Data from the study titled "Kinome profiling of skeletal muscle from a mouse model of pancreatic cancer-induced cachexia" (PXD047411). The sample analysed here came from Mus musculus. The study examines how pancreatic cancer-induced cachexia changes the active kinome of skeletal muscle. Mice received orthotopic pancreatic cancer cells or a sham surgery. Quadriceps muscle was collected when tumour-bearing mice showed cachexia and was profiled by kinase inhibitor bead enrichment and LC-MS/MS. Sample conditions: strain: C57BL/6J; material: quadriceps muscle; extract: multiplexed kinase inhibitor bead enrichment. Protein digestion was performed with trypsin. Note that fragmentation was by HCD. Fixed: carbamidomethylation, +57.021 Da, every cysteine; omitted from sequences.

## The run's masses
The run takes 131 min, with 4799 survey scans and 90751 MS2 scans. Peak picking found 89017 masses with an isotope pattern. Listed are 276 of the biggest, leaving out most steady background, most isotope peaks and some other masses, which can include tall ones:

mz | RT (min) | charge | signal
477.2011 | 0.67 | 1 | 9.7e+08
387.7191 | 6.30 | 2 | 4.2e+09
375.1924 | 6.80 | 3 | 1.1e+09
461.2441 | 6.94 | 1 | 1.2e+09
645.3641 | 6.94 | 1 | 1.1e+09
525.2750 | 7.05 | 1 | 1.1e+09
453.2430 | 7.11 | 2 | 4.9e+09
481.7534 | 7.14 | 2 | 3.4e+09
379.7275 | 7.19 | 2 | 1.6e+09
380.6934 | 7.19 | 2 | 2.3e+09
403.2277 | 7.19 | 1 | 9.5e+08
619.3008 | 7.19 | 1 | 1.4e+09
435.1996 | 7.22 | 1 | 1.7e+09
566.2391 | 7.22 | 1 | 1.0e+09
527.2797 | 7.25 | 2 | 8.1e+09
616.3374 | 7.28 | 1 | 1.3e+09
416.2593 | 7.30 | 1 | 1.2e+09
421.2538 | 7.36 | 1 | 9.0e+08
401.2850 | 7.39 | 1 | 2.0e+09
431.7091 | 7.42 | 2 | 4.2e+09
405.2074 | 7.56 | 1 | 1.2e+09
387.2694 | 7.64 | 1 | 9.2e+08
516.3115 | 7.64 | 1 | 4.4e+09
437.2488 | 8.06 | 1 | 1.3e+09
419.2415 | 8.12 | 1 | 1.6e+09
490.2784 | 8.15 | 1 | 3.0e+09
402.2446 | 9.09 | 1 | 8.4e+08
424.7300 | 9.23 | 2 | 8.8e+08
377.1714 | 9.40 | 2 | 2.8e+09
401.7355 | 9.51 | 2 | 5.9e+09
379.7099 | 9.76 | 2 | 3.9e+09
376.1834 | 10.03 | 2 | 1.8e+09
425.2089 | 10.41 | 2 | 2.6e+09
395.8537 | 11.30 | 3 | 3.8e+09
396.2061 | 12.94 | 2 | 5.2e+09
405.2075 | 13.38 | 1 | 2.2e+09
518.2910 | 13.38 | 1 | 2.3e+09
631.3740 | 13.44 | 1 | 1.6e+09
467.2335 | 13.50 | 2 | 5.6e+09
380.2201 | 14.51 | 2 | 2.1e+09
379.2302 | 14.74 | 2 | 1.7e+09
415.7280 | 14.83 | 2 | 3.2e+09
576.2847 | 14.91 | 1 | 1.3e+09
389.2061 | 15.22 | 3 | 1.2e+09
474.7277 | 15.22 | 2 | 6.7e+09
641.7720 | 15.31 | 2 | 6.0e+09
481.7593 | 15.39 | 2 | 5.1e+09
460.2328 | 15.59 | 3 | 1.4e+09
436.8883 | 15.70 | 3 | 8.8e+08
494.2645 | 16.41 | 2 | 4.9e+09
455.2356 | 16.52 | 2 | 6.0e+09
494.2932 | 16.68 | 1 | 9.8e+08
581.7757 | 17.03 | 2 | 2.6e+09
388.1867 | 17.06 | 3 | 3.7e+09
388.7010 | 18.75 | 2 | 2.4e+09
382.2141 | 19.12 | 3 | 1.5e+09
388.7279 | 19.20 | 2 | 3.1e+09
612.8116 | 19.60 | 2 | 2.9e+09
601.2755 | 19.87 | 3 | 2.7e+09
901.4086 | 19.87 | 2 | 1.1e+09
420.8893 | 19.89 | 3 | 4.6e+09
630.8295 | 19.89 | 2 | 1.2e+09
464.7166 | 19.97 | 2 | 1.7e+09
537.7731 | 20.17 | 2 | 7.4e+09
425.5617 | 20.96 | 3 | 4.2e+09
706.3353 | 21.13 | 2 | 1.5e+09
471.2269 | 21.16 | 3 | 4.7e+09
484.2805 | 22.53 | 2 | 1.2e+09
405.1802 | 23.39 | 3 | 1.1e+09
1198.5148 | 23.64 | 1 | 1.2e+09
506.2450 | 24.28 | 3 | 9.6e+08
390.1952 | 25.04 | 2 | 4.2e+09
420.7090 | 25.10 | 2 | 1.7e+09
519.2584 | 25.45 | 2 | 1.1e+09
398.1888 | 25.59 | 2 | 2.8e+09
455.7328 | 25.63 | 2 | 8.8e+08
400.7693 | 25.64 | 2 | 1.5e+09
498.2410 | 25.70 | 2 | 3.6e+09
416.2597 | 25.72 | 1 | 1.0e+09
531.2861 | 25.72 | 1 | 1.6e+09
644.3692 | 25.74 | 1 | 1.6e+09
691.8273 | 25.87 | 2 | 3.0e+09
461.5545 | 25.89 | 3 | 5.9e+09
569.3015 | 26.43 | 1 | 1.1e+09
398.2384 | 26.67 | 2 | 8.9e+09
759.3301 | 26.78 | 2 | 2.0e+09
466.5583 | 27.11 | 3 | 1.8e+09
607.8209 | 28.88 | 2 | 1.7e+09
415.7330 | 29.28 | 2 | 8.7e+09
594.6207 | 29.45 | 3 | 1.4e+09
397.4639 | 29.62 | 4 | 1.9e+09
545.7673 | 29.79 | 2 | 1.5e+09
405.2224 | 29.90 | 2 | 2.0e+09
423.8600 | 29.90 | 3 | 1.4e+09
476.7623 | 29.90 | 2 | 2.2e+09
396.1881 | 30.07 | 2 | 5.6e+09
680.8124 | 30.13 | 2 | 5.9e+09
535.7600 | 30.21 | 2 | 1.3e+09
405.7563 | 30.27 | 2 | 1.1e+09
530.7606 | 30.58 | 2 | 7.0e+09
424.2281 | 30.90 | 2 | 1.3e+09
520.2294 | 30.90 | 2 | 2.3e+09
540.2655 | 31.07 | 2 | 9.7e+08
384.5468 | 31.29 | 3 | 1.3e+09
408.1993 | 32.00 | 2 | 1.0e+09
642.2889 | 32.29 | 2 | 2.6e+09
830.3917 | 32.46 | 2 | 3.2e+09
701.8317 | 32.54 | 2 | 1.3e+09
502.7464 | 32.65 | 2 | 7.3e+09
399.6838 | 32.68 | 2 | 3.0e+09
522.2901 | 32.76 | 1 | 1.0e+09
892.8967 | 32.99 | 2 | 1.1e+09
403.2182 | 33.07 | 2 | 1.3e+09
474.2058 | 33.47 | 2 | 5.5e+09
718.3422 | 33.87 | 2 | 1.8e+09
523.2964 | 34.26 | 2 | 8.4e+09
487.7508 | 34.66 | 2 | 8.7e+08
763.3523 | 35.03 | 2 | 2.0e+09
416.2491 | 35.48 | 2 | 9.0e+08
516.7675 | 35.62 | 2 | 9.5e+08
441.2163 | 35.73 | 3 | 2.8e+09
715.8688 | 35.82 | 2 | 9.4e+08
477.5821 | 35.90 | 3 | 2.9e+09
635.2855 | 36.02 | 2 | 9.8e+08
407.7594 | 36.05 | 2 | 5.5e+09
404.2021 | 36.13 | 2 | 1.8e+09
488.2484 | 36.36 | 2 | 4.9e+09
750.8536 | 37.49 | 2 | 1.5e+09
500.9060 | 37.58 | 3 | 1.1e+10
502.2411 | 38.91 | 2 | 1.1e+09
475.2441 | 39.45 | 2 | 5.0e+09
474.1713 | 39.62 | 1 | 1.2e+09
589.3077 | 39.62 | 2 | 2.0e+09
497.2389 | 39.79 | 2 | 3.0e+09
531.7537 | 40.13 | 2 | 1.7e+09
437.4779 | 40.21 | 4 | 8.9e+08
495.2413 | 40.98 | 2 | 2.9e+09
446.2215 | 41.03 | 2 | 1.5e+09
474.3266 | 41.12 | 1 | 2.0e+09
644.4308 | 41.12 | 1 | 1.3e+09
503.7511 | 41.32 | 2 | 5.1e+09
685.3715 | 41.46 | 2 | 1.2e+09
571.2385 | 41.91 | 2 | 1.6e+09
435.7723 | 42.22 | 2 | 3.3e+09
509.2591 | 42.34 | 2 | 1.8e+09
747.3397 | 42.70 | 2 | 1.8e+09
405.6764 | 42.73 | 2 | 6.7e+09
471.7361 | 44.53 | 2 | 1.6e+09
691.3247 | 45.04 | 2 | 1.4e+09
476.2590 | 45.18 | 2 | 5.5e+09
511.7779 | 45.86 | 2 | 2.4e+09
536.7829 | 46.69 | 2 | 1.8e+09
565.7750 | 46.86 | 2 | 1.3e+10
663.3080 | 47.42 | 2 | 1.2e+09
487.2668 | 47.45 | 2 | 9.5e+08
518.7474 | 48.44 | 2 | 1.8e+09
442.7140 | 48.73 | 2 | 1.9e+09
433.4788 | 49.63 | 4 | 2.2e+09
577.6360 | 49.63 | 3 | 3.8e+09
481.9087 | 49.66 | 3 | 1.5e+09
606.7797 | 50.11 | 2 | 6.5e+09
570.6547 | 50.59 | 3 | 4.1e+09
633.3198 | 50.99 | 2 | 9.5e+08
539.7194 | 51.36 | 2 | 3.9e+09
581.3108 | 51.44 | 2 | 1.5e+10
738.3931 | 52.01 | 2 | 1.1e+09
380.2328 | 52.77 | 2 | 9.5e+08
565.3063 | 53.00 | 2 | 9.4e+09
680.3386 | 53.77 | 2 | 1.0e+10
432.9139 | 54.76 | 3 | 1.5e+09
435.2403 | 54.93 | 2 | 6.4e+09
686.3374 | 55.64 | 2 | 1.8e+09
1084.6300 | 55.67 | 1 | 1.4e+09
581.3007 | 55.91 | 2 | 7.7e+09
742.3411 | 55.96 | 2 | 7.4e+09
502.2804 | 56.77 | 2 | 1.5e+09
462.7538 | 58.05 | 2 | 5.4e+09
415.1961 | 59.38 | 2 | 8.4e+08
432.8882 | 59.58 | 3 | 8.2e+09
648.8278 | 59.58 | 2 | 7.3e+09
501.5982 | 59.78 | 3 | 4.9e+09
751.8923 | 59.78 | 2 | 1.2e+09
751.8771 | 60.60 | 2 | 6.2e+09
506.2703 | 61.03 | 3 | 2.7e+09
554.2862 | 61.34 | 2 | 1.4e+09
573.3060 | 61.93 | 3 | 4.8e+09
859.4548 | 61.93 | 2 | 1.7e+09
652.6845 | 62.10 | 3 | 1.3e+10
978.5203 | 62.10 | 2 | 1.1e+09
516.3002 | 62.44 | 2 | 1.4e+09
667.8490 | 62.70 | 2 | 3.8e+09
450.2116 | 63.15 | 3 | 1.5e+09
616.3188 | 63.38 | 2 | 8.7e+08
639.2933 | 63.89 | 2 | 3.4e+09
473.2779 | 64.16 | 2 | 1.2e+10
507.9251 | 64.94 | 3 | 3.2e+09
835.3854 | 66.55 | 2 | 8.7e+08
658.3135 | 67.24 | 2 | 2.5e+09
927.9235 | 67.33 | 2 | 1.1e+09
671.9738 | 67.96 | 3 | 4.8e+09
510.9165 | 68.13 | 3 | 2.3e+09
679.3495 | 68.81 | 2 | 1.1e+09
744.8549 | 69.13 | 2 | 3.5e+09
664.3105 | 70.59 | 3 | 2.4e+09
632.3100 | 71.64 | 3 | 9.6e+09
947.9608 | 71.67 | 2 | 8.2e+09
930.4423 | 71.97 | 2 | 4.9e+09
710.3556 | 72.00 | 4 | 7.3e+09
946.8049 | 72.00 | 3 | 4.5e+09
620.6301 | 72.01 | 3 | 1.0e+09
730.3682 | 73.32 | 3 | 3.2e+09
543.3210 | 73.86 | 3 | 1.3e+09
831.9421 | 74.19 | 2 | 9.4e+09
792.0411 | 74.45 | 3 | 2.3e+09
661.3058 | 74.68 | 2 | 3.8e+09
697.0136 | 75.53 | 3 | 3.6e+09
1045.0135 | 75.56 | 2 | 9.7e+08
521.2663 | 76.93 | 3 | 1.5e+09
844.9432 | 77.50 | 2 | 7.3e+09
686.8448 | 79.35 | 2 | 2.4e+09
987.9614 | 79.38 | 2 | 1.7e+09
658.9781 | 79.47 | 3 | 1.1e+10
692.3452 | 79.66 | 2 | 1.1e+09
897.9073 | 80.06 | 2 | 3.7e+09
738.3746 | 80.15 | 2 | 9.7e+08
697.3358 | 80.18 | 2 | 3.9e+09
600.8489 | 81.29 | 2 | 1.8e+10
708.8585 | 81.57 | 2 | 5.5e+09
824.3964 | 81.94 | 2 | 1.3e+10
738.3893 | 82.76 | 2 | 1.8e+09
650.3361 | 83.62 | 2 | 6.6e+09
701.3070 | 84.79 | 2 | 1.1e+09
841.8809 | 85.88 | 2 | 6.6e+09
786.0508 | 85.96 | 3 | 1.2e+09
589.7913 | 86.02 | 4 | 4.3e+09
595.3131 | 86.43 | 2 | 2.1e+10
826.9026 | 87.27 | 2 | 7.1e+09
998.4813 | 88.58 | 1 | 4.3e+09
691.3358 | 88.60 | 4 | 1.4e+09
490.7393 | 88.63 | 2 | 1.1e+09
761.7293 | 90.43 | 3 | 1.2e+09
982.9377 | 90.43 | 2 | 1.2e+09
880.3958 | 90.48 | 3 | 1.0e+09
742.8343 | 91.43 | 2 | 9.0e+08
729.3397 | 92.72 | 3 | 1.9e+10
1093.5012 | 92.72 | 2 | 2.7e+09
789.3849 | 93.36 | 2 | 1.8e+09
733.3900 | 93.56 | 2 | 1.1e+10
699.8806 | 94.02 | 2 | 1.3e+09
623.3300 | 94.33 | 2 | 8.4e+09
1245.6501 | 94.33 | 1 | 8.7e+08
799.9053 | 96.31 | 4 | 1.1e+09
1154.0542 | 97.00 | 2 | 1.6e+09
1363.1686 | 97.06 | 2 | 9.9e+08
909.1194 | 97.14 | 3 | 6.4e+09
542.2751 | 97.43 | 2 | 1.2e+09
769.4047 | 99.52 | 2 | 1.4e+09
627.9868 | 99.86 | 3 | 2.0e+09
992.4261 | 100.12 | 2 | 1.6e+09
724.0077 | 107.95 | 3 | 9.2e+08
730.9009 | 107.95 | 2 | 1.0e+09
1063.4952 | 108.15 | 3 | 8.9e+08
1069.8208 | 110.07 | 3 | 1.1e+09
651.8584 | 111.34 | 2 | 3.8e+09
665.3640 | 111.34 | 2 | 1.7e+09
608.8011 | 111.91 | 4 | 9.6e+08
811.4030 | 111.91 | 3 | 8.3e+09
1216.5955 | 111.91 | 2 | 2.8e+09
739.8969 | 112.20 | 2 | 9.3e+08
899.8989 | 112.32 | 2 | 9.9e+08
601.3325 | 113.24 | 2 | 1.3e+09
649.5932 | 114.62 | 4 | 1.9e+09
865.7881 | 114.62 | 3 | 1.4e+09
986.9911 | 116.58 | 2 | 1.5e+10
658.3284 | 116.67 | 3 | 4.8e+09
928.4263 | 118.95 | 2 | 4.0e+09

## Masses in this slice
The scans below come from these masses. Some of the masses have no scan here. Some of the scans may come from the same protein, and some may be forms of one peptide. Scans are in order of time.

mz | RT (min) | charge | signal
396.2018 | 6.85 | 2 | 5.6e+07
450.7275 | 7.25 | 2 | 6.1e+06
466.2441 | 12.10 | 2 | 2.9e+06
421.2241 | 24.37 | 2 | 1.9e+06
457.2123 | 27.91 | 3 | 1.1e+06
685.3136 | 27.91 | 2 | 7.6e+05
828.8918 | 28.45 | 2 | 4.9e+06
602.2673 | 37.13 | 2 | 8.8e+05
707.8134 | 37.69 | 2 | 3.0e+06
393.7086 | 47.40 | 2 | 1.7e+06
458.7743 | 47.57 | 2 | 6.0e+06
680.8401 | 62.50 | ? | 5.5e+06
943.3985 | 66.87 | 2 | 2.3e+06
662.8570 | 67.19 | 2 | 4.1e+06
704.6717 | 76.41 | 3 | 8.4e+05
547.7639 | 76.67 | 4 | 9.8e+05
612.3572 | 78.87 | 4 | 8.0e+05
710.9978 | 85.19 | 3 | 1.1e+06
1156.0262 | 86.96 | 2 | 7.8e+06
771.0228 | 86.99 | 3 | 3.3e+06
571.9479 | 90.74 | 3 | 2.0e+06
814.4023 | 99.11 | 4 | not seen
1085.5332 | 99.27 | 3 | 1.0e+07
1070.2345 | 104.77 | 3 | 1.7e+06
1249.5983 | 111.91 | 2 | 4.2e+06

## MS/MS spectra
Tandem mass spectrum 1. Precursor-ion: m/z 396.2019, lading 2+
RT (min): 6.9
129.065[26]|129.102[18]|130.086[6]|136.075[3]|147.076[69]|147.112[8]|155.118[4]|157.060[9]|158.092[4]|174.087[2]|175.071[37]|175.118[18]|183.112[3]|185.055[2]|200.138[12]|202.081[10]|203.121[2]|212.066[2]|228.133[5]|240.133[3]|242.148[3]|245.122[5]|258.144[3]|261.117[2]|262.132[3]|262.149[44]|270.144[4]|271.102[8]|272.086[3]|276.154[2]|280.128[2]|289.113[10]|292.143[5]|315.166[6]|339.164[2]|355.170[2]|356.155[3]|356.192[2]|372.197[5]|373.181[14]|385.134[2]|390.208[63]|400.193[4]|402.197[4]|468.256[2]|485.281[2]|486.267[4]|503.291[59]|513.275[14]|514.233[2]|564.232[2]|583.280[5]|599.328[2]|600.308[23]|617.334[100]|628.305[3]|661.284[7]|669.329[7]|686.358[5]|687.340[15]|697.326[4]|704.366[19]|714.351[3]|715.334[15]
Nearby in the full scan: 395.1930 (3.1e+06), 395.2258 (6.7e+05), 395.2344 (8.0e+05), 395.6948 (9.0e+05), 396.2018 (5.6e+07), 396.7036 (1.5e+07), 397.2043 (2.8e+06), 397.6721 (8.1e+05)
Interpreted peaks:
147.076,a2
157.060,b2-H2O
158.092,y1-NH3
174.087,internal-SN-CO
175.071,b2
175.118,y1
200.138,internal-NL-CO
202.081,internal-SN
228.133,internal-NL
242.148,internal-LQ
245.122,y2-NH3
261.117,a3
262.149,y2
271.102,b3-H2O
272.086,b3-NH3
289.113,b3
315.166,internal-SNL
356.192,internal-NLQ
372.197,y3-H2O
373.181,y3-NH3
390.208,y3
402.197,b4
485.281,y4-H2O
486.267,y4-NH3
503.291,y4
599.328,y5-H2O
600.308,y5-NH3
617.334,y5
686.358,y6-H2O
687.340,y6-NH3
704.366,y6
Interpretation: SSNLQSR (99%)

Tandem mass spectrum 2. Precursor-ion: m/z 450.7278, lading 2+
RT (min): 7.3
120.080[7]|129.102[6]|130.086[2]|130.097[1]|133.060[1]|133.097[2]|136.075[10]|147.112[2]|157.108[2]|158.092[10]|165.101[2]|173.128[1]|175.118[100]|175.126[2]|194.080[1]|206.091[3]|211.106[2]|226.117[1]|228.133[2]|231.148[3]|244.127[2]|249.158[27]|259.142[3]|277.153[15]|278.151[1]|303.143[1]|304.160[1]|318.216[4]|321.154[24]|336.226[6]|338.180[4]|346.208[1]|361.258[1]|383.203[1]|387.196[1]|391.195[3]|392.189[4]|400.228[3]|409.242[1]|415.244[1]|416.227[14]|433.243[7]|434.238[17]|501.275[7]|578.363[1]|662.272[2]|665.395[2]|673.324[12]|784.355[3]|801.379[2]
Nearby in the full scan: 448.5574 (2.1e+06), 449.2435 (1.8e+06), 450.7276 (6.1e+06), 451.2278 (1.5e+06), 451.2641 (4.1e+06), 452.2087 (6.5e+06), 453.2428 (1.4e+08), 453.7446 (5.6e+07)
Interpreted peaks:
157.108,y1-H2O
158.092,y1-NH3
175.118,y1
211.106,b2-NH3
226.117,internal-PQ
228.133,b2
383.203,y3-NH3
392.189,y7-H2O++
400.228,y3
501.275,y4
673.324,y6
784.355,y7-NH3
801.379,y7
Interpretation: VQGDTPQR (98%)

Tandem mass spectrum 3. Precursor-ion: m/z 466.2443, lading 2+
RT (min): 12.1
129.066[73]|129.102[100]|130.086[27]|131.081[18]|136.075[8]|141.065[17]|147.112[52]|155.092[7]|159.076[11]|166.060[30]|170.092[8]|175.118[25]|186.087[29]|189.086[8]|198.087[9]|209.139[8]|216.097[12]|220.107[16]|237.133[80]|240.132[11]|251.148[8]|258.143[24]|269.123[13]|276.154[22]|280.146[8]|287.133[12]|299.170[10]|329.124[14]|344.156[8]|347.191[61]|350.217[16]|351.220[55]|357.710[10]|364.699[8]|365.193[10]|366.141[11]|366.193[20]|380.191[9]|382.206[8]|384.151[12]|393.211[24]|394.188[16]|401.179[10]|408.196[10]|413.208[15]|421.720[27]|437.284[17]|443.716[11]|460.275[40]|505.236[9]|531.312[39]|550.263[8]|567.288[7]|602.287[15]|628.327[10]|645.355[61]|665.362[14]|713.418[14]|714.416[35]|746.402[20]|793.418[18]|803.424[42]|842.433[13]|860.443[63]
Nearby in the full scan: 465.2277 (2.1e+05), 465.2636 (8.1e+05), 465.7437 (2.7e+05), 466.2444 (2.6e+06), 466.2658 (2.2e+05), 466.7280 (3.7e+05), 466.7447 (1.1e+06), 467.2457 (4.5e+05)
Interpreted peaks:
129.066,b2
129.102,y1-H2O
130.086,y1-NH3
131.081,internal-GT-CO
141.065,internal-GT-H2O
147.112,y1
159.076,internal-GT
186.087,b3
198.087,internal-TN-H2O
216.097,internal-TN
258.143,y2-H2O
269.123,b4-H2O
276.154,y2
287.133,b4
299.170,internal-NAL
344.156,internal-GTNA
347.191,y3
364.699,y7-H2O++
365.193,y7-NH3++
384.151,b5-NH3
393.211,y8-H2O++
401.179,b5
421.720,y9-H2O++
460.275,y4
531.312,y5
567.288,b7-H2O
628.327,y6-NH3
645.355,y6
746.402,y7
803.424,y8
842.433,y9-H2O
860.443,y9
Interpretation: AGGTNALAEK (99%)

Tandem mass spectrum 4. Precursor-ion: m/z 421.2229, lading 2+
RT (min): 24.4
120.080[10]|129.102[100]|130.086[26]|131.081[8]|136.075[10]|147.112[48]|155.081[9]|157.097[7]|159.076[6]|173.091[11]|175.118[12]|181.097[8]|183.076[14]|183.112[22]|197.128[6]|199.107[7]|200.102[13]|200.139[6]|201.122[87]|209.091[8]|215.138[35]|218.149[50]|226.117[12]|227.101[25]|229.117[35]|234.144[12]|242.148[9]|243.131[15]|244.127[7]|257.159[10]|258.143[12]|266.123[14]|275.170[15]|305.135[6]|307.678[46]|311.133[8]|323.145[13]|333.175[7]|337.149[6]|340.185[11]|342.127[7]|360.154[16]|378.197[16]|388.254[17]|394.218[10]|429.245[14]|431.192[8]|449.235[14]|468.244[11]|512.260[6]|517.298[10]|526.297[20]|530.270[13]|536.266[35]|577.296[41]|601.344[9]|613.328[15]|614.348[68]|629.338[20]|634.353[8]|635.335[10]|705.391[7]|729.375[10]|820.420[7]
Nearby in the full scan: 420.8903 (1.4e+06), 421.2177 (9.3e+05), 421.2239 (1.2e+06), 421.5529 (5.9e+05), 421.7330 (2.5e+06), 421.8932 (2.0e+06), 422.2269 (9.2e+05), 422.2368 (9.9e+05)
Interpreted peaks:
129.102,y1-H2O
130.086,y1-NH3
147.112,y1
200.139,y2-H2O
201.122,a2
218.149,y2
229.117,b2
429.245,y4
526.297,y5
613.328,y6
Interpretation: DLSPPNAK (98%)
Probably mixed in: KGTWGVVSAGSSK, charge 3, m/z 421.89; its peaks: y2 234.144, y4 378.197, y5 449.235, b5 530.270, y6 536.266, b6 629.338, y7 635.335

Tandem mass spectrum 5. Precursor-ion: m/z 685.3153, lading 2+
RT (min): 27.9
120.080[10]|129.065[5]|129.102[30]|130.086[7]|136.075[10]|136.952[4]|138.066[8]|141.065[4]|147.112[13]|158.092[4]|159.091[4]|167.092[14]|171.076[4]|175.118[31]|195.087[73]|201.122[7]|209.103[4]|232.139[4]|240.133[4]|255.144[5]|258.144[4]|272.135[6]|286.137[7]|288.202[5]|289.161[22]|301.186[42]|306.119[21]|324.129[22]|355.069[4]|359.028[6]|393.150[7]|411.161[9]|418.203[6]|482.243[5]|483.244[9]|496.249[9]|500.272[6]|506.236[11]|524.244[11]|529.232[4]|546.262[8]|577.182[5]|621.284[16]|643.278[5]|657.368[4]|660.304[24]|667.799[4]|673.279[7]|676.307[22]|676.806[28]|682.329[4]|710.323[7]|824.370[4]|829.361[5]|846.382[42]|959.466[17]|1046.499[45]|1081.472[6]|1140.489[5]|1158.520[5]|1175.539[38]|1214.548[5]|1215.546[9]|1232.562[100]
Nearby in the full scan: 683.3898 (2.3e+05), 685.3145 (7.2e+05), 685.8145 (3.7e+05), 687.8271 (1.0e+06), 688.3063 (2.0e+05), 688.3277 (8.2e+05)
Interpreted peaks:
158.092,y1-NH3
159.091,immonium W
167.092,a2
175.118,y1
195.087,b2
201.122,internal-SL
272.135,y2-NH3
289.161,y2
306.119,b3-H2O
324.129,b3
393.150,b4-H2O
411.161,b4
418.203,y3
496.249,a5
506.236,b5-H2O
524.244,b5
529.232,y4-NH3
546.262,y4
643.278,y5-NH3
660.304,y5
676.307,precursor-H2O++
676.806,precursor-NH3++
682.329,a6
710.323,b6
824.370,b7
829.361,y6-NH3
846.382,y6
959.466,y7
1046.499,y8
1081.472,b9
1158.520,y9-NH3
1175.539,y9
1214.548,y10-H2O
1232.562,y10
Interpretation: HGESLWNQENR (99%)

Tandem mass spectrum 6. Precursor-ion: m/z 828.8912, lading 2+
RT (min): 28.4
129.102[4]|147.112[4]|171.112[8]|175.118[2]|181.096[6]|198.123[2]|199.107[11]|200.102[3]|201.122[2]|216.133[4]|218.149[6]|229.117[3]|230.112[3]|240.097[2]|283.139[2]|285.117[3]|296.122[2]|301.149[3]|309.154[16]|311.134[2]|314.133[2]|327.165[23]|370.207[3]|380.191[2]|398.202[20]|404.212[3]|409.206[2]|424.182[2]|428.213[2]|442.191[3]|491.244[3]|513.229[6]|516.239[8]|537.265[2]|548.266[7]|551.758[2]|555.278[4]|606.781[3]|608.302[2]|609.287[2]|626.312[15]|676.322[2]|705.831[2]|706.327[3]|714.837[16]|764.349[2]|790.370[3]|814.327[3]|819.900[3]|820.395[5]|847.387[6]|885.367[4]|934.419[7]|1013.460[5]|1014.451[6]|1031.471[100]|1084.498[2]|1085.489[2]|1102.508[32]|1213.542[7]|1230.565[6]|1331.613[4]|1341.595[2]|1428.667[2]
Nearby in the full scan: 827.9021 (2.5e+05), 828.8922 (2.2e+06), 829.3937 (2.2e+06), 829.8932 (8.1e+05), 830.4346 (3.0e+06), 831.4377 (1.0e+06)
Interpreted peaks:
129.102,y1-H2O
147.112,y1
171.112,internal-PT-CO
181.096,internal-PT-H2O
199.107,internal-PT
200.102,internal-QA
201.122,a2
218.149,y2
229.117,b2
230.112,internal-TQ
283.139,internal-TQA-H2O
296.122,internal-DPT-H2O
301.149,internal-TQA
309.154,internal-PTQ-H2O
314.133,internal-DPT
327.165,internal-PTQ
398.202,internal-PTQA
404.212,y4
409.206,b4-H2O
442.191,internal-DPTQ
491.244,y5
516.239,y11++
537.265,b5-H2O
548.266,y6
551.758,y12++
555.278,b5
606.781,y13-H2O++
608.302,b6-H2O
609.287,b6-NH3
626.312,b6
676.322,y7
705.831,y15-H2O++
714.837,y15++
790.370,y8
847.387,y9
934.419,y10
1013.460,y11-H2O
1014.451,y11-NH3
1031.471,y11
1084.498,y12-H2O
1085.489,y12-NH3
1102.508,y12
1213.542,y13-NH3
1230.565,y13
1331.613,y14
1428.667,y15
Interpretation: LDPTQAPSGNQGSGEAK (99%)

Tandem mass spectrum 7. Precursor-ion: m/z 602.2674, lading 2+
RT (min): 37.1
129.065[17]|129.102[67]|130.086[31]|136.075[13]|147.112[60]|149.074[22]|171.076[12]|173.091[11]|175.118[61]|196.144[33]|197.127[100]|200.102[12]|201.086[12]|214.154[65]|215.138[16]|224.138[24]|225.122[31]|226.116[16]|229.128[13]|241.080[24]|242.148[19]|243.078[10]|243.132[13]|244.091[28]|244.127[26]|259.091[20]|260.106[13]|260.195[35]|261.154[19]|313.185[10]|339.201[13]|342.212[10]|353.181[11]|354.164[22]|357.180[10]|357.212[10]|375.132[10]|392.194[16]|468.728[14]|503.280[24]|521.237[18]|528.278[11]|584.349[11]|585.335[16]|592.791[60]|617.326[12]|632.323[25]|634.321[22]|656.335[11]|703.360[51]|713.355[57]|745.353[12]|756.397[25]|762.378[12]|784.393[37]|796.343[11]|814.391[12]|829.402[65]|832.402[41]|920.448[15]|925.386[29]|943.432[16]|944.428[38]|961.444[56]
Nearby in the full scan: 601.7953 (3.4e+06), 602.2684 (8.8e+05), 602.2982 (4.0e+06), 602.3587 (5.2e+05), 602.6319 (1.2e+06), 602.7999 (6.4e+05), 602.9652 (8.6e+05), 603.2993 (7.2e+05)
Interpreted peaks:
175.118,y1
243.078,b2-NH3
260.106,b2
342.212,y3-NH3
375.132,b3
617.326,y5
829.402,y7
944.428,y8
Interpretation: MQDPDEEALR (70%)

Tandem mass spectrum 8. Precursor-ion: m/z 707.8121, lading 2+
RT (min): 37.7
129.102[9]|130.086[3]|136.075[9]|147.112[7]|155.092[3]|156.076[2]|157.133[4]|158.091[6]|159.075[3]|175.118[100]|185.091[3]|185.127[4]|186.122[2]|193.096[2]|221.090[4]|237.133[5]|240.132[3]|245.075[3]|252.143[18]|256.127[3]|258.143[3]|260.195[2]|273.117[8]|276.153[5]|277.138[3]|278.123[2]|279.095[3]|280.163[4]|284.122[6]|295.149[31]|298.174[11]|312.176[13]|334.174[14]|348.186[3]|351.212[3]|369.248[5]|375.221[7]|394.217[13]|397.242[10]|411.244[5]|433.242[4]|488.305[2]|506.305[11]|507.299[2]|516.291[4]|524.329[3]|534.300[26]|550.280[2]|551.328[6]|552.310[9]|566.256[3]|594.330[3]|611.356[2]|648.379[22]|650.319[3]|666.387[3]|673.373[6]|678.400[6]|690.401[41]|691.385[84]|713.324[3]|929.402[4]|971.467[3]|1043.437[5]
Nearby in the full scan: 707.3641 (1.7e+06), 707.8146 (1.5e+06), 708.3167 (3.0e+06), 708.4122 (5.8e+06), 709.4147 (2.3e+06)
Interpreted peaks:
129.102,y1-H2O
130.086,y1-NH3
147.112,y1
159.075,b2
273.117,b3
348.186,y3
566.256,y5
713.324,y6
929.402,y8
1043.437,y9
Interpretation: TGNVNSEFSMNSK (90%)

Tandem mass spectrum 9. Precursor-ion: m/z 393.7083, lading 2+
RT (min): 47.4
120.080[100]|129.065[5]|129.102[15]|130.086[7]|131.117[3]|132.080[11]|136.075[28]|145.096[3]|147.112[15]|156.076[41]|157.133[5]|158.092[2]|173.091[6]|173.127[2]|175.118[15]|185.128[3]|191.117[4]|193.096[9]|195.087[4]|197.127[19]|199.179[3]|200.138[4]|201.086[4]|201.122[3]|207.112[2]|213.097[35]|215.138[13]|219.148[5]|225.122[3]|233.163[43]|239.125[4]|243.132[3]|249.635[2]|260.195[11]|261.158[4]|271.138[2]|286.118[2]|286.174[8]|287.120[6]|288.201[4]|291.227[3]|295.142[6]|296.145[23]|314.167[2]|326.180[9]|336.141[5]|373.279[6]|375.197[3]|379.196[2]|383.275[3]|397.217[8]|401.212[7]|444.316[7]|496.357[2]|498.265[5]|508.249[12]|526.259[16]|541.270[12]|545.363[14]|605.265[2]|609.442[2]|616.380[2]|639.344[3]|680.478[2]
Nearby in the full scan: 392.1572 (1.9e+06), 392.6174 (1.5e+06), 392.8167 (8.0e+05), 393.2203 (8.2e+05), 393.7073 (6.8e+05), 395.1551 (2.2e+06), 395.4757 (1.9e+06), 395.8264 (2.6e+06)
Interpreted peaks:
120.080,immonium F
156.076,y1
157.133,internal-AL-CO
173.091,internal-EA-CO
185.128,internal-AL
195.087,y2-H2O
201.086,internal-EA
213.097,y2
215.138,internal-IE-CO
225.122,internal-IE-H2O
233.163,a2
243.132,internal-IE
261.158,b2
314.167,internal-IEA
326.180,y3
397.217,y4
508.249,y5-H2O
526.259,y5
639.344,y6
Interpretation: FIEALGH (99%)

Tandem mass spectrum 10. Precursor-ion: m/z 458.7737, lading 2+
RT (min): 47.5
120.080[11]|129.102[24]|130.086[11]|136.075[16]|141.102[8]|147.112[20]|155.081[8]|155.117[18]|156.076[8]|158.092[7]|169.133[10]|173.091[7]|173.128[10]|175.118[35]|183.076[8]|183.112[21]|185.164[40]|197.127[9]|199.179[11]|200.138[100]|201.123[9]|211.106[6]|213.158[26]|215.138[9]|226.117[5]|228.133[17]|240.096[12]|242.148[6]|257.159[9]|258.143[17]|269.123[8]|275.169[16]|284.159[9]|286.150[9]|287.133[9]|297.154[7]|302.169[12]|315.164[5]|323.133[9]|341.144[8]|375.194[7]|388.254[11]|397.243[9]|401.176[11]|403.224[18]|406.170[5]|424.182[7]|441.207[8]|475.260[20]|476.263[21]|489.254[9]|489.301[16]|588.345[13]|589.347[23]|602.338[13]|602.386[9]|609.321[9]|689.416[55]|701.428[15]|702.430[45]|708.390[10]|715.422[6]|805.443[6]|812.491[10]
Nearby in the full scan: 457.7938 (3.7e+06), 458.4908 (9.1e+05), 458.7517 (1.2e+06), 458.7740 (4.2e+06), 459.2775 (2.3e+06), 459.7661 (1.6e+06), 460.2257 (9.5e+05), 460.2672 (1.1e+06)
Interpreted peaks:
129.102,y1-H2O
130.086,y1-NH3
147.112,y1
200.138,a2
211.106,b2-NH3
228.133,b2
257.159,y2-H2O
258.143,y2-NH3
275.169,y2
284.159,internal-SLT-H2O
297.154,b3-H2O
302.169,internal-SLT
315.164,b3
388.254,y3
489.301,y4
602.386,y5
689.416,y6
Interpretation: NLSLTLQK (99%)

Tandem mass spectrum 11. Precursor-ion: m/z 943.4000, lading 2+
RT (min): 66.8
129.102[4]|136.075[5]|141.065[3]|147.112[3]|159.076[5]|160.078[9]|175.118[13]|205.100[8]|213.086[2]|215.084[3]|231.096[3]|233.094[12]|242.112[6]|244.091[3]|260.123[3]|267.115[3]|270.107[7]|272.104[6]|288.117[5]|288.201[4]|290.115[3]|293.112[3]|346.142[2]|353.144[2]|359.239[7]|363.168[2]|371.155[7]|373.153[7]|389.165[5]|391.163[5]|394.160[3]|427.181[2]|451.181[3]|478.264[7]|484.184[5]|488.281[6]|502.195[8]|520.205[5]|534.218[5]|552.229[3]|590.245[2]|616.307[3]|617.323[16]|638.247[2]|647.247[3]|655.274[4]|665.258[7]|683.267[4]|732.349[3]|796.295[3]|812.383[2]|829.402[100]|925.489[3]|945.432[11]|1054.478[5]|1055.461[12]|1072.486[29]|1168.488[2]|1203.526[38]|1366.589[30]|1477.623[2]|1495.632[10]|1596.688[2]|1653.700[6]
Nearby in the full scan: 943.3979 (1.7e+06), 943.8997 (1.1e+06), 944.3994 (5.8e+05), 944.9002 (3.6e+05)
Interpreted peaks:
136.075,immonium Y
141.065,internal-TG-H2O
159.076,internal-TG
175.118,y1
205.100,a2
213.086,internal-DP
215.084,b2-H2O
231.096,internal-TE
233.094,b2
242.112,internal-TGT-H2O
244.091,internal-QD
260.123,internal-TGT
270.107,internal-GTE-H2O
272.104,b3-H2O
288.117,internal-GTE
288.201,y2
290.115,b3
293.112,internal-EY
359.239,y3
363.168,a4
373.153,b4-H2O
389.165,internal-TGTE
391.163,b4
394.160,internal-TEY
451.181,internal-GTEY
488.281,y4
502.195,b5-H2O
520.205,b5
617.323,y5
655.274,a6
665.258,b6-H2O
683.267,b6
732.349,y6
796.295,b7-H2O
812.383,y7-NH3
829.402,y7
1054.478,y9-H2O
1055.461,y9-NH3
1072.486,y9
1203.526,y10
1366.589,y11
1477.623,y12-H2O
1495.632,y12
1596.688,y13
1653.700,y14
Interpretation: MTGTEYMQDPDEEALR (99%)

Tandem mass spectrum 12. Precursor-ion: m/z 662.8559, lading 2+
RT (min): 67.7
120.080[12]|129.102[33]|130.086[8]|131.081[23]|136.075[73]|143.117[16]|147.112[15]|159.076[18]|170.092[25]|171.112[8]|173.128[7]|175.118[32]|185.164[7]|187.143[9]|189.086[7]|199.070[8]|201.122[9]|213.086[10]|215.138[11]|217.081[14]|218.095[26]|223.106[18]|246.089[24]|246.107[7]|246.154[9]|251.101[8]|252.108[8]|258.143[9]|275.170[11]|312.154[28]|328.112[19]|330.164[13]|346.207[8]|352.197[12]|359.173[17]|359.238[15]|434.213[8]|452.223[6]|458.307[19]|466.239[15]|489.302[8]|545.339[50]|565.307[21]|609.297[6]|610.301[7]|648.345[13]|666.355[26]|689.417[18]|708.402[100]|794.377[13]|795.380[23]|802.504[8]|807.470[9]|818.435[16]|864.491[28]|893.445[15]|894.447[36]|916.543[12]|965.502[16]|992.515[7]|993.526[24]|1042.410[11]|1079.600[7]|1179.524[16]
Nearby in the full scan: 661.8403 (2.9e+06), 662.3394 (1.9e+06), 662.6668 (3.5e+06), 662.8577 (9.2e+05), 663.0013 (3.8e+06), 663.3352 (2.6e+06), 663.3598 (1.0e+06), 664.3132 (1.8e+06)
Relative to scan 10, the neutral mass is about 408.16 Da heavier. The peaks in common include that scan's y1, y2, y4 and y6.
Interpreted peaks:
129.102,y1-H2O
130.086,y1-NH3
131.081,a2
136.075,immonium Y
147.112,y1
159.076,b2
246.107,b3
258.143,y2-NH3
275.170,y2
489.302,y4
689.417,y6
802.504,y7
916.543,y8
1079.600,y9
Interpretation: SASYNLSLTLQK (99%)
Probably mixed in: DTIVVNAGETFR, charge 2, m/z 661.34; its peaks: y1 175.118, b2 217.081, b3 330.164, y5 609.297, y7 794.377, y8 893.445, y9 992.515

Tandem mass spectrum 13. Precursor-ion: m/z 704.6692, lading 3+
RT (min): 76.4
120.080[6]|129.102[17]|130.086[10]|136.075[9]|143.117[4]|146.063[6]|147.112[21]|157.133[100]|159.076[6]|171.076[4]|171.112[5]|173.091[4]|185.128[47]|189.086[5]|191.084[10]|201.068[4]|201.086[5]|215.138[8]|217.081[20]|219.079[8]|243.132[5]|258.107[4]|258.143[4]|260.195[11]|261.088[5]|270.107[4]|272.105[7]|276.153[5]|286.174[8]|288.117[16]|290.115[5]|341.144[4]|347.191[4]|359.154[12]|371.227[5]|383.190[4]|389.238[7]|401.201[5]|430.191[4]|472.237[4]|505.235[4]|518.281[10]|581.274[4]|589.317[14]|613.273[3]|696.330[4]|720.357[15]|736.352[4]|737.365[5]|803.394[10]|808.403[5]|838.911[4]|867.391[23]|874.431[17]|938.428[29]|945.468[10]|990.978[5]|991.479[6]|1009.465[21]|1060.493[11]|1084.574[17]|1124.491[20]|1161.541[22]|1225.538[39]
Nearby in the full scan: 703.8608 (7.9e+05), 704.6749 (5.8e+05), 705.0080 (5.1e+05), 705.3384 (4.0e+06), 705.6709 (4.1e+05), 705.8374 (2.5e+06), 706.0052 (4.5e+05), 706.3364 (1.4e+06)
Interpreted peaks:
129.102,y1-H2O
130.086,y1-NH3
147.112,y1
191.084,a2
201.068,b2-H2O
219.079,b2
258.143,y2-H2O
272.105,b3-H2O
276.153,y2
290.115,b3
347.191,y3
838.911,y14-NH3++
990.978,y17++
991.479,y17++ M+1
1084.574,y9
Interpretation: MSAEQCLAHPWLNNLAEK (90%)
Probably mixed in: AITDAAM[Oxidation]MAEELK, charge 2, m/z 705.33; its peaks: b2 185.128, y2 260.195, b3 286.174, y3 389.238, b4 401.201, b5 472.237, y4 518.281, y5 589.317, y6 720.357, y7 867.391, y8 938.428, y9 1009.465, y10 1124.491, y11 1225.538

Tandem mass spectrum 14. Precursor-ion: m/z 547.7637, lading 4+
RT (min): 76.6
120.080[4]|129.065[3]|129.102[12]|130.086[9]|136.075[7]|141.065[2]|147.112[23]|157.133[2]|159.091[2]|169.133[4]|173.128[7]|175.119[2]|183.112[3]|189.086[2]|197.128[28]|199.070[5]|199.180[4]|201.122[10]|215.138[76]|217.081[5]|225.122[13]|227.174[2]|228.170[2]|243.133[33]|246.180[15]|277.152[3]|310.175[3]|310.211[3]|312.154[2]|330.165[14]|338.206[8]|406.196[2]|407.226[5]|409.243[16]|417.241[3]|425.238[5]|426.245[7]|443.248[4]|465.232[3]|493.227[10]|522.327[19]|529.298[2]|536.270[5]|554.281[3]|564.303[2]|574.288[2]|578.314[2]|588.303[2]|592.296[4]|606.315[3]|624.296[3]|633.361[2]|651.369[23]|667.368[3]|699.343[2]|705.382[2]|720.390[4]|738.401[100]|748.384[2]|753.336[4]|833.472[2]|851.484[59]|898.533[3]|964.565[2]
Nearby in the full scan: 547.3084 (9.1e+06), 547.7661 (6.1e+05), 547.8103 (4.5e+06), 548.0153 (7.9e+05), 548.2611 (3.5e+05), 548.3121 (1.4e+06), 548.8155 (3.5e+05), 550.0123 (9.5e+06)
Interpreted peaks: no ion series assigned
Interpretation: no reliable match
Seems to contain ions of: ELLSELYVK, charge 2, m/z 547.31; its peaks: y1 147.112, b2 243.133, y2 246.180, y3 409.243, b4 443.248, y4 522.327, y5 651.369, y6 738.401, y7 851.484, y8 964.565

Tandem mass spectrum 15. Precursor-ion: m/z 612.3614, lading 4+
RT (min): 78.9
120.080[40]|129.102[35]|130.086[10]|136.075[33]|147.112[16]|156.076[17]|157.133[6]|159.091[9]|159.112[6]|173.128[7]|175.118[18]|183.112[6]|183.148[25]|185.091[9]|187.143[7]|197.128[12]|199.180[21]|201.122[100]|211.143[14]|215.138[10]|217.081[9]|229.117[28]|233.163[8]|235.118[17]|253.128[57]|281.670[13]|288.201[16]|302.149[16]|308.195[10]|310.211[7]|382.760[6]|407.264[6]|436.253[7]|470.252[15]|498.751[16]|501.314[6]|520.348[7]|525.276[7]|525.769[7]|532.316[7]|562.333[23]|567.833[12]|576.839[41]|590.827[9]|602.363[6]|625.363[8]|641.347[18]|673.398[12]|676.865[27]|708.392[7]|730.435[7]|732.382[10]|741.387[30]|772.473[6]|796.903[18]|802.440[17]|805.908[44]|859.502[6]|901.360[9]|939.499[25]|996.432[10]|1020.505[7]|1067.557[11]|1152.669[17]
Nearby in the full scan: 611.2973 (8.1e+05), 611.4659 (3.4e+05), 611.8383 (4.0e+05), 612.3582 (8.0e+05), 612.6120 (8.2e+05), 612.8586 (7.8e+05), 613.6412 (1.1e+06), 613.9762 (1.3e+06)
Interpreted peaks:
156.076,y1
235.118,y2-H2O
253.128,y2
281.670,y5++
308.195,internal-PIP
310.211,internal-LPV
407.264,internal-PLPV
436.253,internal-PPIQ
520.348,internal-PLPVI
532.316,b10-H2O++
562.333,y5
567.833,b11-H2O++
576.839,b11++
625.363,b12++
730.435,b14++
772.473,y7
859.502,y8
1152.669,b11
Interpretation: SKRPIPISTTAPPIQSPLPVIPH (90%)

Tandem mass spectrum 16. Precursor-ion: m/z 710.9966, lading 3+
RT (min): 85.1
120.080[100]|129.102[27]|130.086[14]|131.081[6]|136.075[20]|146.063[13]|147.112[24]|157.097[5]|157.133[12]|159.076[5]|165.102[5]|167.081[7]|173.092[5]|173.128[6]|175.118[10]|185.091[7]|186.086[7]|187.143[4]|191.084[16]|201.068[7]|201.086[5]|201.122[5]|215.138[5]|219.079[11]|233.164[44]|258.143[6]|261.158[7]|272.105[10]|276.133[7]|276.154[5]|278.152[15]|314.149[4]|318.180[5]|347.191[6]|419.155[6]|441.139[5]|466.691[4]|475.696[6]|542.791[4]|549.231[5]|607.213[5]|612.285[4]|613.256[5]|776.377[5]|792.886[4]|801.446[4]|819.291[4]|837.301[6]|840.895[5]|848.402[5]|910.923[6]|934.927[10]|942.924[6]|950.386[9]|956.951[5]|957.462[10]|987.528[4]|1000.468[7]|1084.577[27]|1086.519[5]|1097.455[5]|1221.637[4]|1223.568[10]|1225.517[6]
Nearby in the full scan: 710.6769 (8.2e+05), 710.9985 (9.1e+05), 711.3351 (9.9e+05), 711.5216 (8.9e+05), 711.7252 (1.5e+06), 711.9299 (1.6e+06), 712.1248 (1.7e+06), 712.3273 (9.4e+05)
Interpreted peaks:
129.102,y1-H2O
130.086,y1-NH3
147.112,y1
258.143,y2-H2O
276.154,y2
347.191,y3
542.791,y9++
801.446,y7
819.291,b7-H2O
837.301,b7
987.528,y8
1084.577,y9
1221.637,y10
Interpretation: M[Oxidation]SAEQ[Deamidated]CLAHPWLNNLAEK isolated at M+2 (55%); MSAEQCLAH[Oxidation]PWLNNLAEK isolated at M+3 (30%)

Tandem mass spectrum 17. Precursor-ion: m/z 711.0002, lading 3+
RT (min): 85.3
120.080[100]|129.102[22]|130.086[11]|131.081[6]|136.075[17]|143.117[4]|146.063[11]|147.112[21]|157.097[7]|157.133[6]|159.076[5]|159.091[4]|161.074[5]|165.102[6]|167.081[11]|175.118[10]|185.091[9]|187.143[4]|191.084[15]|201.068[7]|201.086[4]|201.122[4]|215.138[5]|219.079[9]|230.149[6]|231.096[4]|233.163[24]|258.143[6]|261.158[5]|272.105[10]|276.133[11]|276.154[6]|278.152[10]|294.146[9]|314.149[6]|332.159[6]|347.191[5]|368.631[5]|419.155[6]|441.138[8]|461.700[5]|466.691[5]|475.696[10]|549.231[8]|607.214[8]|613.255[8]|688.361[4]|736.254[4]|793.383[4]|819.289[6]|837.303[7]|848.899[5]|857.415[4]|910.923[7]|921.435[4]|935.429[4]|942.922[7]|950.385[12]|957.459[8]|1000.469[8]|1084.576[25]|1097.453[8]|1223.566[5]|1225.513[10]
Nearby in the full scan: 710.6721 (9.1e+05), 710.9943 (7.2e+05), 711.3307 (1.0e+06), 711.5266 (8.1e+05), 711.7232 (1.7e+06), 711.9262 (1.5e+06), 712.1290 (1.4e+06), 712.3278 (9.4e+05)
Interpreted peaks:
129.102,y1-H2O
130.086,y1-NH3
147.112,y1
159.091,immonium W
191.084,a2
201.068,b2-H2O
219.079,b2
258.143,y2-H2O
272.105,b3-H2O
276.154,y2
347.191,y3
419.155,b4
688.361,y6
1084.576,y9
Interpretation: MSAEQCLAH[Oxidation]PWLNNLAEK isolated at M+3 (75%); MSAEQCLAHP[Oxidation]WLNNLAEK isolated at M+3 (10%)
The fragments leave the site open.

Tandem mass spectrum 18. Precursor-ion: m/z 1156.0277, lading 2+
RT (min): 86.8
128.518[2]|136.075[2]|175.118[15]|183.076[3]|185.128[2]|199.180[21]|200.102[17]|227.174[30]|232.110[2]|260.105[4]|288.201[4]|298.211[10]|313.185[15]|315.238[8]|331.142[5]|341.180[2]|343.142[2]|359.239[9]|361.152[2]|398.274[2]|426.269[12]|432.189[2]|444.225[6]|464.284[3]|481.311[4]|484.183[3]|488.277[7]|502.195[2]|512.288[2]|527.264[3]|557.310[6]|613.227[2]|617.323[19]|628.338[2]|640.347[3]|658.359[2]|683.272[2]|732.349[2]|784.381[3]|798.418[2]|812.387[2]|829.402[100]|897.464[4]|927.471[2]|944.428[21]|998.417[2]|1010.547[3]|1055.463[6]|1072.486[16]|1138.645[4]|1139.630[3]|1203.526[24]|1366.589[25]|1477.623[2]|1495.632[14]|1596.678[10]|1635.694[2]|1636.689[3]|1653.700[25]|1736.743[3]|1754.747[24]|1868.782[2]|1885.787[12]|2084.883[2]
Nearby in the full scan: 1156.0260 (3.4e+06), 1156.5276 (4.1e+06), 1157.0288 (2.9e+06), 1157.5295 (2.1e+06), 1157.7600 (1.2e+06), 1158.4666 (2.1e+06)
Compared with scan 11, this peptide measures about 425.26 Da heavier. Shared peaks include that scan's y6, y7, y9, y10, y11, y12, y13 and y14. Moved by the same mass: that scan's b2 to 658.359 (b6 here).
Interpreted peaks:
136.075,immonium Y
175.118,y1
185.128,internal-LA
199.180,a2
200.102,internal-AQ
227.174,b2
232.110,internal-QM-CO
260.105,internal-QM
288.201,y2
298.211,b3
313.185,internal-LAQ
331.142,internal-AQM
343.142,internal-QMT-H2O
359.239,y3
361.152,internal-QMT
398.274,a4
426.269,b4
432.189,internal-AQMT
444.225,internal-LAQM
488.277,y4
557.310,b5
617.323,y5
640.347,b6-H2O
658.359,b6
732.349,y6
798.418,b8-H2O
829.402,y7
944.428,y8
998.417,y17-H2O++
1055.463,y9-NH3
1072.486,y9
1203.526,y10
1366.589,y11
1477.623,y12-H2O
1495.632,y12
1596.678,y13
1635.694,y14-H2O
1636.689,y14-H2O M+1
1653.700,y14
1736.743,y15-H2O
1754.747,y15
1885.787,y16
2084.883,y18
Interpretation: ILAQMTGTEYMQDPDEEALR (99%)

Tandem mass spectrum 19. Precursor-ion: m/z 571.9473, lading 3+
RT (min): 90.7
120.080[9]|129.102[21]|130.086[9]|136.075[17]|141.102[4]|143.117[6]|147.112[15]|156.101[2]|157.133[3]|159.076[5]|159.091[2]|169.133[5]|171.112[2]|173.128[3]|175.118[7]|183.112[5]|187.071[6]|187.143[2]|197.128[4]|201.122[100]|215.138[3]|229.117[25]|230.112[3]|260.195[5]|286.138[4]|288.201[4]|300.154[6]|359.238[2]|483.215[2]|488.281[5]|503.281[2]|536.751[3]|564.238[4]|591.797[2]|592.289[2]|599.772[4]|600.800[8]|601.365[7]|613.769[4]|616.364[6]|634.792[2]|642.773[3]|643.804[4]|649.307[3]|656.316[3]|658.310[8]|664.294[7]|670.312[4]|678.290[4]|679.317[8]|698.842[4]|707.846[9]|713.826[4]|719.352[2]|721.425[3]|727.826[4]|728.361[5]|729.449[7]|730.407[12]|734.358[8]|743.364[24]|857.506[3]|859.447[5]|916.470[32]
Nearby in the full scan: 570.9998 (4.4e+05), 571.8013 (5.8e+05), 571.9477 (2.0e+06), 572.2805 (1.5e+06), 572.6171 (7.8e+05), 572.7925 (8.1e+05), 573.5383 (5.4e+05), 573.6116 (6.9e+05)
Interpreted peaks:
129.102,y1-H2O
130.086,y1-NH3
136.075,immonium Y
143.117,internal-AV-CO
147.112,y1
159.076,internal-SA
169.133,internal-PV-CO
171.112,internal-AV
197.128,internal-PV
201.122,a2
229.117,b2
260.195,y2
300.154,b3
649.307,y12-H2O++
658.310,y12++
698.842,y13-H2O++
707.846,y13++
721.425,y6
734.358,y14-H2O++
743.364,y14++
Interpretation: DLAVDSASPVYQAVIK, carrying a calcium ion in place of two protons (+37.947 Da) at an undetermined site (40%)

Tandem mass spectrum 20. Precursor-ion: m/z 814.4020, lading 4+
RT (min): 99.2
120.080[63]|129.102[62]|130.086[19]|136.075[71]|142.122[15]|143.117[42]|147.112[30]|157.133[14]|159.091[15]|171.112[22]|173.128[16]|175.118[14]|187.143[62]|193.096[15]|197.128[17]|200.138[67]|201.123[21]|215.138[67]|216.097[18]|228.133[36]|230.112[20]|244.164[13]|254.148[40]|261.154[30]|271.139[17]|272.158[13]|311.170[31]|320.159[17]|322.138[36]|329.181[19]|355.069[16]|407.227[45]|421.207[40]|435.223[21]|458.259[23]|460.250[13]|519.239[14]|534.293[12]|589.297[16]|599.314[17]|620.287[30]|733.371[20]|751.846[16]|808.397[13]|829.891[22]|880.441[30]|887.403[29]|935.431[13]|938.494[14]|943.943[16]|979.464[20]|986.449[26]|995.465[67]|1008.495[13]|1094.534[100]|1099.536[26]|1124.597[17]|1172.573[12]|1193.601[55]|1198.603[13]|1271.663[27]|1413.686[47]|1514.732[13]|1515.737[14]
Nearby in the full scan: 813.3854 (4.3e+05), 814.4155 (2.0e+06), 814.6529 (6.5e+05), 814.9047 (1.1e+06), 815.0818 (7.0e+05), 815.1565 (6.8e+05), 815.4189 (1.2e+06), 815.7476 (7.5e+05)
Interpreted peaks:
129.102,y1-H2O
130.086,y1-NH3
147.112,y1
261.154,y2
271.139,b3
460.250,y4
589.297,y5
599.314,b6
751.846,y13++
829.891,y15++
887.403,y16++
935.431,y17-NH3++
943.943,y17++
979.464,y18++
986.449,b10
1099.536,b11
1172.573,y10
1198.603,b12
Interpretation: AAQSQLSQGDLVVAIDGVNTDTMTHLEAQNK (99%)
Probably mixed in: ITGYVVDFLTEENK, charge 2, m/z 814.41; its peaks: b2 215.138, b3 272.158, b4 435.223, y4 519.239, b5 534.293, y5 620.287, y6 733.371, y7 880.441, y8 995.465, y9 1094.534, y10 1193.601, y12 1413.686, y13 1514.732

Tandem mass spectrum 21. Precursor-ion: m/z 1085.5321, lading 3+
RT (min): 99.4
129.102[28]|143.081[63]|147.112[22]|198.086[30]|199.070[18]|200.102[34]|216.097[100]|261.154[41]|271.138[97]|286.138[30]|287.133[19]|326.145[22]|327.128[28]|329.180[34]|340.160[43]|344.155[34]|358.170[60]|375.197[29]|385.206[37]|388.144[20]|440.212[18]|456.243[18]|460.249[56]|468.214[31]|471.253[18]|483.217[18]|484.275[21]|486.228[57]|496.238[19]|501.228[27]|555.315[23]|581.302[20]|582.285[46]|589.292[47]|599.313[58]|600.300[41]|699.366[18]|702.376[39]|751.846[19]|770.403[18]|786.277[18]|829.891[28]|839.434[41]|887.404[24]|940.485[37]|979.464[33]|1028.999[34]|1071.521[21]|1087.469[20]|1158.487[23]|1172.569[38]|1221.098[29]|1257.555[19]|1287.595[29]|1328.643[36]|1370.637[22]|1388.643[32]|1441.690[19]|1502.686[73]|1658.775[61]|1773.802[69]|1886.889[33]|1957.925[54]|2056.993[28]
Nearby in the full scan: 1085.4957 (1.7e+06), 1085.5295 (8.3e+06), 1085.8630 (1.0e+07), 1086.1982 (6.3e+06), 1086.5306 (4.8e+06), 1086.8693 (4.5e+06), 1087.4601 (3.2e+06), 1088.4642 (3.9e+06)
Same neutral mass as scan 20, at another charge and at about the same time. Recurring here: that scan's y2, y4, y5, y10, y13++, y15++, y16++ and y18++.
Interpreted peaks:
129.102,y1-H2O
143.081,b2
147.112,y1
198.086,internal-QS-H2O
200.102,internal-AQ
216.097,internal-QS
261.154,y2
271.138,b3
286.138,internal-GDL
287.133,internal-AQS
326.145,internal-QSQ-H2O
329.180,internal-SQL
340.160,b4-H2O
344.155,internal-QSQ
358.170,b4
385.206,internal-GDLV
388.144,internal-SQGD
460.249,y4
468.214,b5-H2O
486.228,b5
581.302,b6-H2O
582.285,b6-NH3
589.292,y5
599.313,b6
702.376,y6
751.846,y13++
829.891,y15++
839.434,y7
887.404,y16++
940.485,y8
979.464,y18++
1028.999,y19++
1071.521,y9
1172.569,y10
1221.098,y23++
1287.595,y11
1328.643,y25++
1370.637,y12-H2O
1388.643,y12
1502.686,y13
1658.775,y15
1773.802,y16
1886.889,y17
1957.925,y18
2056.993,y19
Interpretation: AAQSQLSQGDLVVAIDGVNTDTMTHLEAQNK (99%)

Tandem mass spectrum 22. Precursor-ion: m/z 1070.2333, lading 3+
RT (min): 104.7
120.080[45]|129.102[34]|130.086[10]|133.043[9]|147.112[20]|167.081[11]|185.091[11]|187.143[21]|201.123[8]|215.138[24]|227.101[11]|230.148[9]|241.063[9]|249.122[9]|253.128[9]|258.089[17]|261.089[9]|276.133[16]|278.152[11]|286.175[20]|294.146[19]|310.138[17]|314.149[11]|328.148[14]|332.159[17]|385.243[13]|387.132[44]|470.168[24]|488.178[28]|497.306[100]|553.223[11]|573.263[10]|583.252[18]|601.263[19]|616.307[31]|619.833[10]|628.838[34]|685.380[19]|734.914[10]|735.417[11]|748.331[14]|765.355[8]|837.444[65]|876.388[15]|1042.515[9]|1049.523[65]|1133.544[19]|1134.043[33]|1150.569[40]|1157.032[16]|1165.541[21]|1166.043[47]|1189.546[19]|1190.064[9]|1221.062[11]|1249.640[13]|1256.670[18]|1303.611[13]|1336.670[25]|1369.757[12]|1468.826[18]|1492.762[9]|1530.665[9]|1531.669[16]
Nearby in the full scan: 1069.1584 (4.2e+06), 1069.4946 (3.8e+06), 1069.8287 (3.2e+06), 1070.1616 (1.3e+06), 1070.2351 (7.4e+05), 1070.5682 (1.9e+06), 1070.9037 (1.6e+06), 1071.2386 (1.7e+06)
Interpreted peaks:
120.080,immonium F
129.102,y1-H2O
130.086,y1-NH3
147.112,y1
187.143,a2
201.123,internal-LS
215.138,b2
249.122,internal-FT
286.175,b3
310.138,internal-PDP
385.243,b4
497.306,y5
553.223,internal-PDPQD
619.833,b12-H2O++
628.838,b12++
685.380,b13++
734.914,b14++
735.417,b14++ M+1
837.444,y8
1049.523,y10
1133.544,y11-NH3
1150.569,y11
1249.640,y12
1256.670,b12
1336.670,y13
1369.757,b13
1468.826,b14
1492.762,y15
Interpretation: TLAVKPLSETTDLVFTGVSVTPDPQDPGPVK (90%)
Probably mixed in: CPETLFQPSFIGM[Oxidation]ESAGIHETTYNSIMK, charge 3, m/z 1068.82; its peaks: b2 258.089, y2 278.152, b3 387.132, b4 488.178, b5 601.263, b6 748.331, b7 876.388

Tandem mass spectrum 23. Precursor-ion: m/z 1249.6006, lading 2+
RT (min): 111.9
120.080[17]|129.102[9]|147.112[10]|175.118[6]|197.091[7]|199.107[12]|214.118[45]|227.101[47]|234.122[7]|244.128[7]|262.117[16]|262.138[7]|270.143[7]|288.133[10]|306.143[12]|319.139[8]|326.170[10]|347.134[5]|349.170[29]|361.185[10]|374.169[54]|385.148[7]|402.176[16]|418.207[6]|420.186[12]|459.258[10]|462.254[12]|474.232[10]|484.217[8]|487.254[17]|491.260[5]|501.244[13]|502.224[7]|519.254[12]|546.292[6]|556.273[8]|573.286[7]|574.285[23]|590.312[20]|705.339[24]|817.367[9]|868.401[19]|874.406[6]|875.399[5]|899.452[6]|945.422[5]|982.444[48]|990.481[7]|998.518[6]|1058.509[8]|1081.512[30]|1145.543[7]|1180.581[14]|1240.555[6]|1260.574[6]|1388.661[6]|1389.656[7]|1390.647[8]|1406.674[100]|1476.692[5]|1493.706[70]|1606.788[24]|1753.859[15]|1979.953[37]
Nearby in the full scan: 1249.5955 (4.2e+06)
Interpreted peaks:
120.080,immonium F
129.102,y1-H2O
147.112,y1
197.091,b2-NH3
199.107,internal-TP
214.118,b2
227.101,internal-PE
234.122,internal-NF-CO
244.128,y2-H2O
262.117,internal-NF
262.138,y2
288.133,internal-FGT-H2O
306.143,internal-FGT
319.139,internal-NFG
326.170,internal-PEV
349.170,y3
361.185,b3
374.169,internal-PEF
418.207,b4
420.186,internal-NFGT
462.254,y4
487.254,internal-PEFL
491.260,a5
501.244,b5-H2O
502.224,b5-NH3
519.254,b5
573.286,y5-NH3
574.285,internal-PEFLS
590.312,y5
705.339,y6
868.401,y7
874.406,b8-H2O
982.444,y8
990.481,y17++
1081.512,y9
1180.581,y10
1388.661,y12-H2O
1389.656,y12-NH3
1406.674,y12
1476.692,y13-NH3
1493.706,y13
1606.788,y14
1753.859,y15
1979.953,y17
Interpretation: VNFGTPEFLSPEVVNYDQISDK (99%)

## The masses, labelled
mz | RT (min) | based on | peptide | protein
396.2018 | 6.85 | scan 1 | SSNLQSR | Ldb3 (or a close relative)
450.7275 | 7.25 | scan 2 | VQGDTPQR | Mylk2
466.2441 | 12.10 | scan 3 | AGGTNALAEK | Mylk2
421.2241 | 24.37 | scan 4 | DLSPPNAK | Mylk2
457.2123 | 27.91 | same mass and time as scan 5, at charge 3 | HGESLWNQENR | Pgam2
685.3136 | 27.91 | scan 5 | HGESLWNQENR | Pgam2
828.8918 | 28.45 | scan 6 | LDPTQAPSGNQGSGEAK | Mylk2
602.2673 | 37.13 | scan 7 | MQDPDEEALR (uncertain) | Ldb3, if the peptide is right
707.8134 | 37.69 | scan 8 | TGNVNSEFSMNSK | Mylk2
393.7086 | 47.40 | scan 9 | FIEALGH | Ldb3
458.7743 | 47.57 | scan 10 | NLSLTLQK | Ldb3
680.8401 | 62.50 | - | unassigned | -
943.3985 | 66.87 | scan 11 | MTGTEYMQDPDEEALR | Ldb3
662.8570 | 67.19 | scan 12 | SASYNLSLTLQK | Ldb3
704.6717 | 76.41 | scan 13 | MSAEQCLAHPWLNNLAEK | Mylk2
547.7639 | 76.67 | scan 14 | unassigned | -
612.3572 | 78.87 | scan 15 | SKRPIPISTTAPPIQSPLPVIPH | Ldb3
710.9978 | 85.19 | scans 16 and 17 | MSAEQCLAH[Oxidation]PWLNNLAEK isolated at M+3 (site uncertain) | Mylk2
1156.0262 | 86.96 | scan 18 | ILAQMTGTEYMQDPDEEALR | Ldb3
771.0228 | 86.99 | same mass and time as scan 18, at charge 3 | ILAQMTGTEYMQDPDEEALR | Ldb3
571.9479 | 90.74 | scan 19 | DLAVDSASPVYQAVIK with a calcium ion in place of two protons (+37.947 Da) (unlocalised) (only a guess) | Ldb3, if the peptide is right
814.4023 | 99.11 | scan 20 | AAQSQLSQGDLVVAIDGVNTDTMTHLEAQNK | Ldb3
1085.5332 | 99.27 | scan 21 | AAQSQLSQGDLVVAIDGVNTDTMTHLEAQNK | Ldb3
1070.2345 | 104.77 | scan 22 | TLAVKPLSETTDLVFTGVSVTPDPQDPGPVK | Mylk2
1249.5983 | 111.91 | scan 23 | VNFGTPEFLSPEVVNYDQISDK | Mylk2

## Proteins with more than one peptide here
- Scans 1, 9, 10, 11, 12, 15, 18, 20 and 21: 8 peptides of LIM domain-binding protein 3 (Ldb3, Q9JKS4). These scans cover residues 38-68, 71-105, 264-270, 274-293 and 678-684 of its 723 residues. 1 of the peptides could also come from a close relative. Scans 7 and 19 may belong here too.
- Scans 2, 3, 4, 6, 8, 13, 16, 17, 22 and 23: 8 peptides of Myosin light chain kinase 2, skeletal/cardiac muscle (Mylk2, Q8VCR8). These scans cover residues 44-51, 129-145, 180-220, 237-244, 293-305, 458-479 and 546-563 of its 613 residues.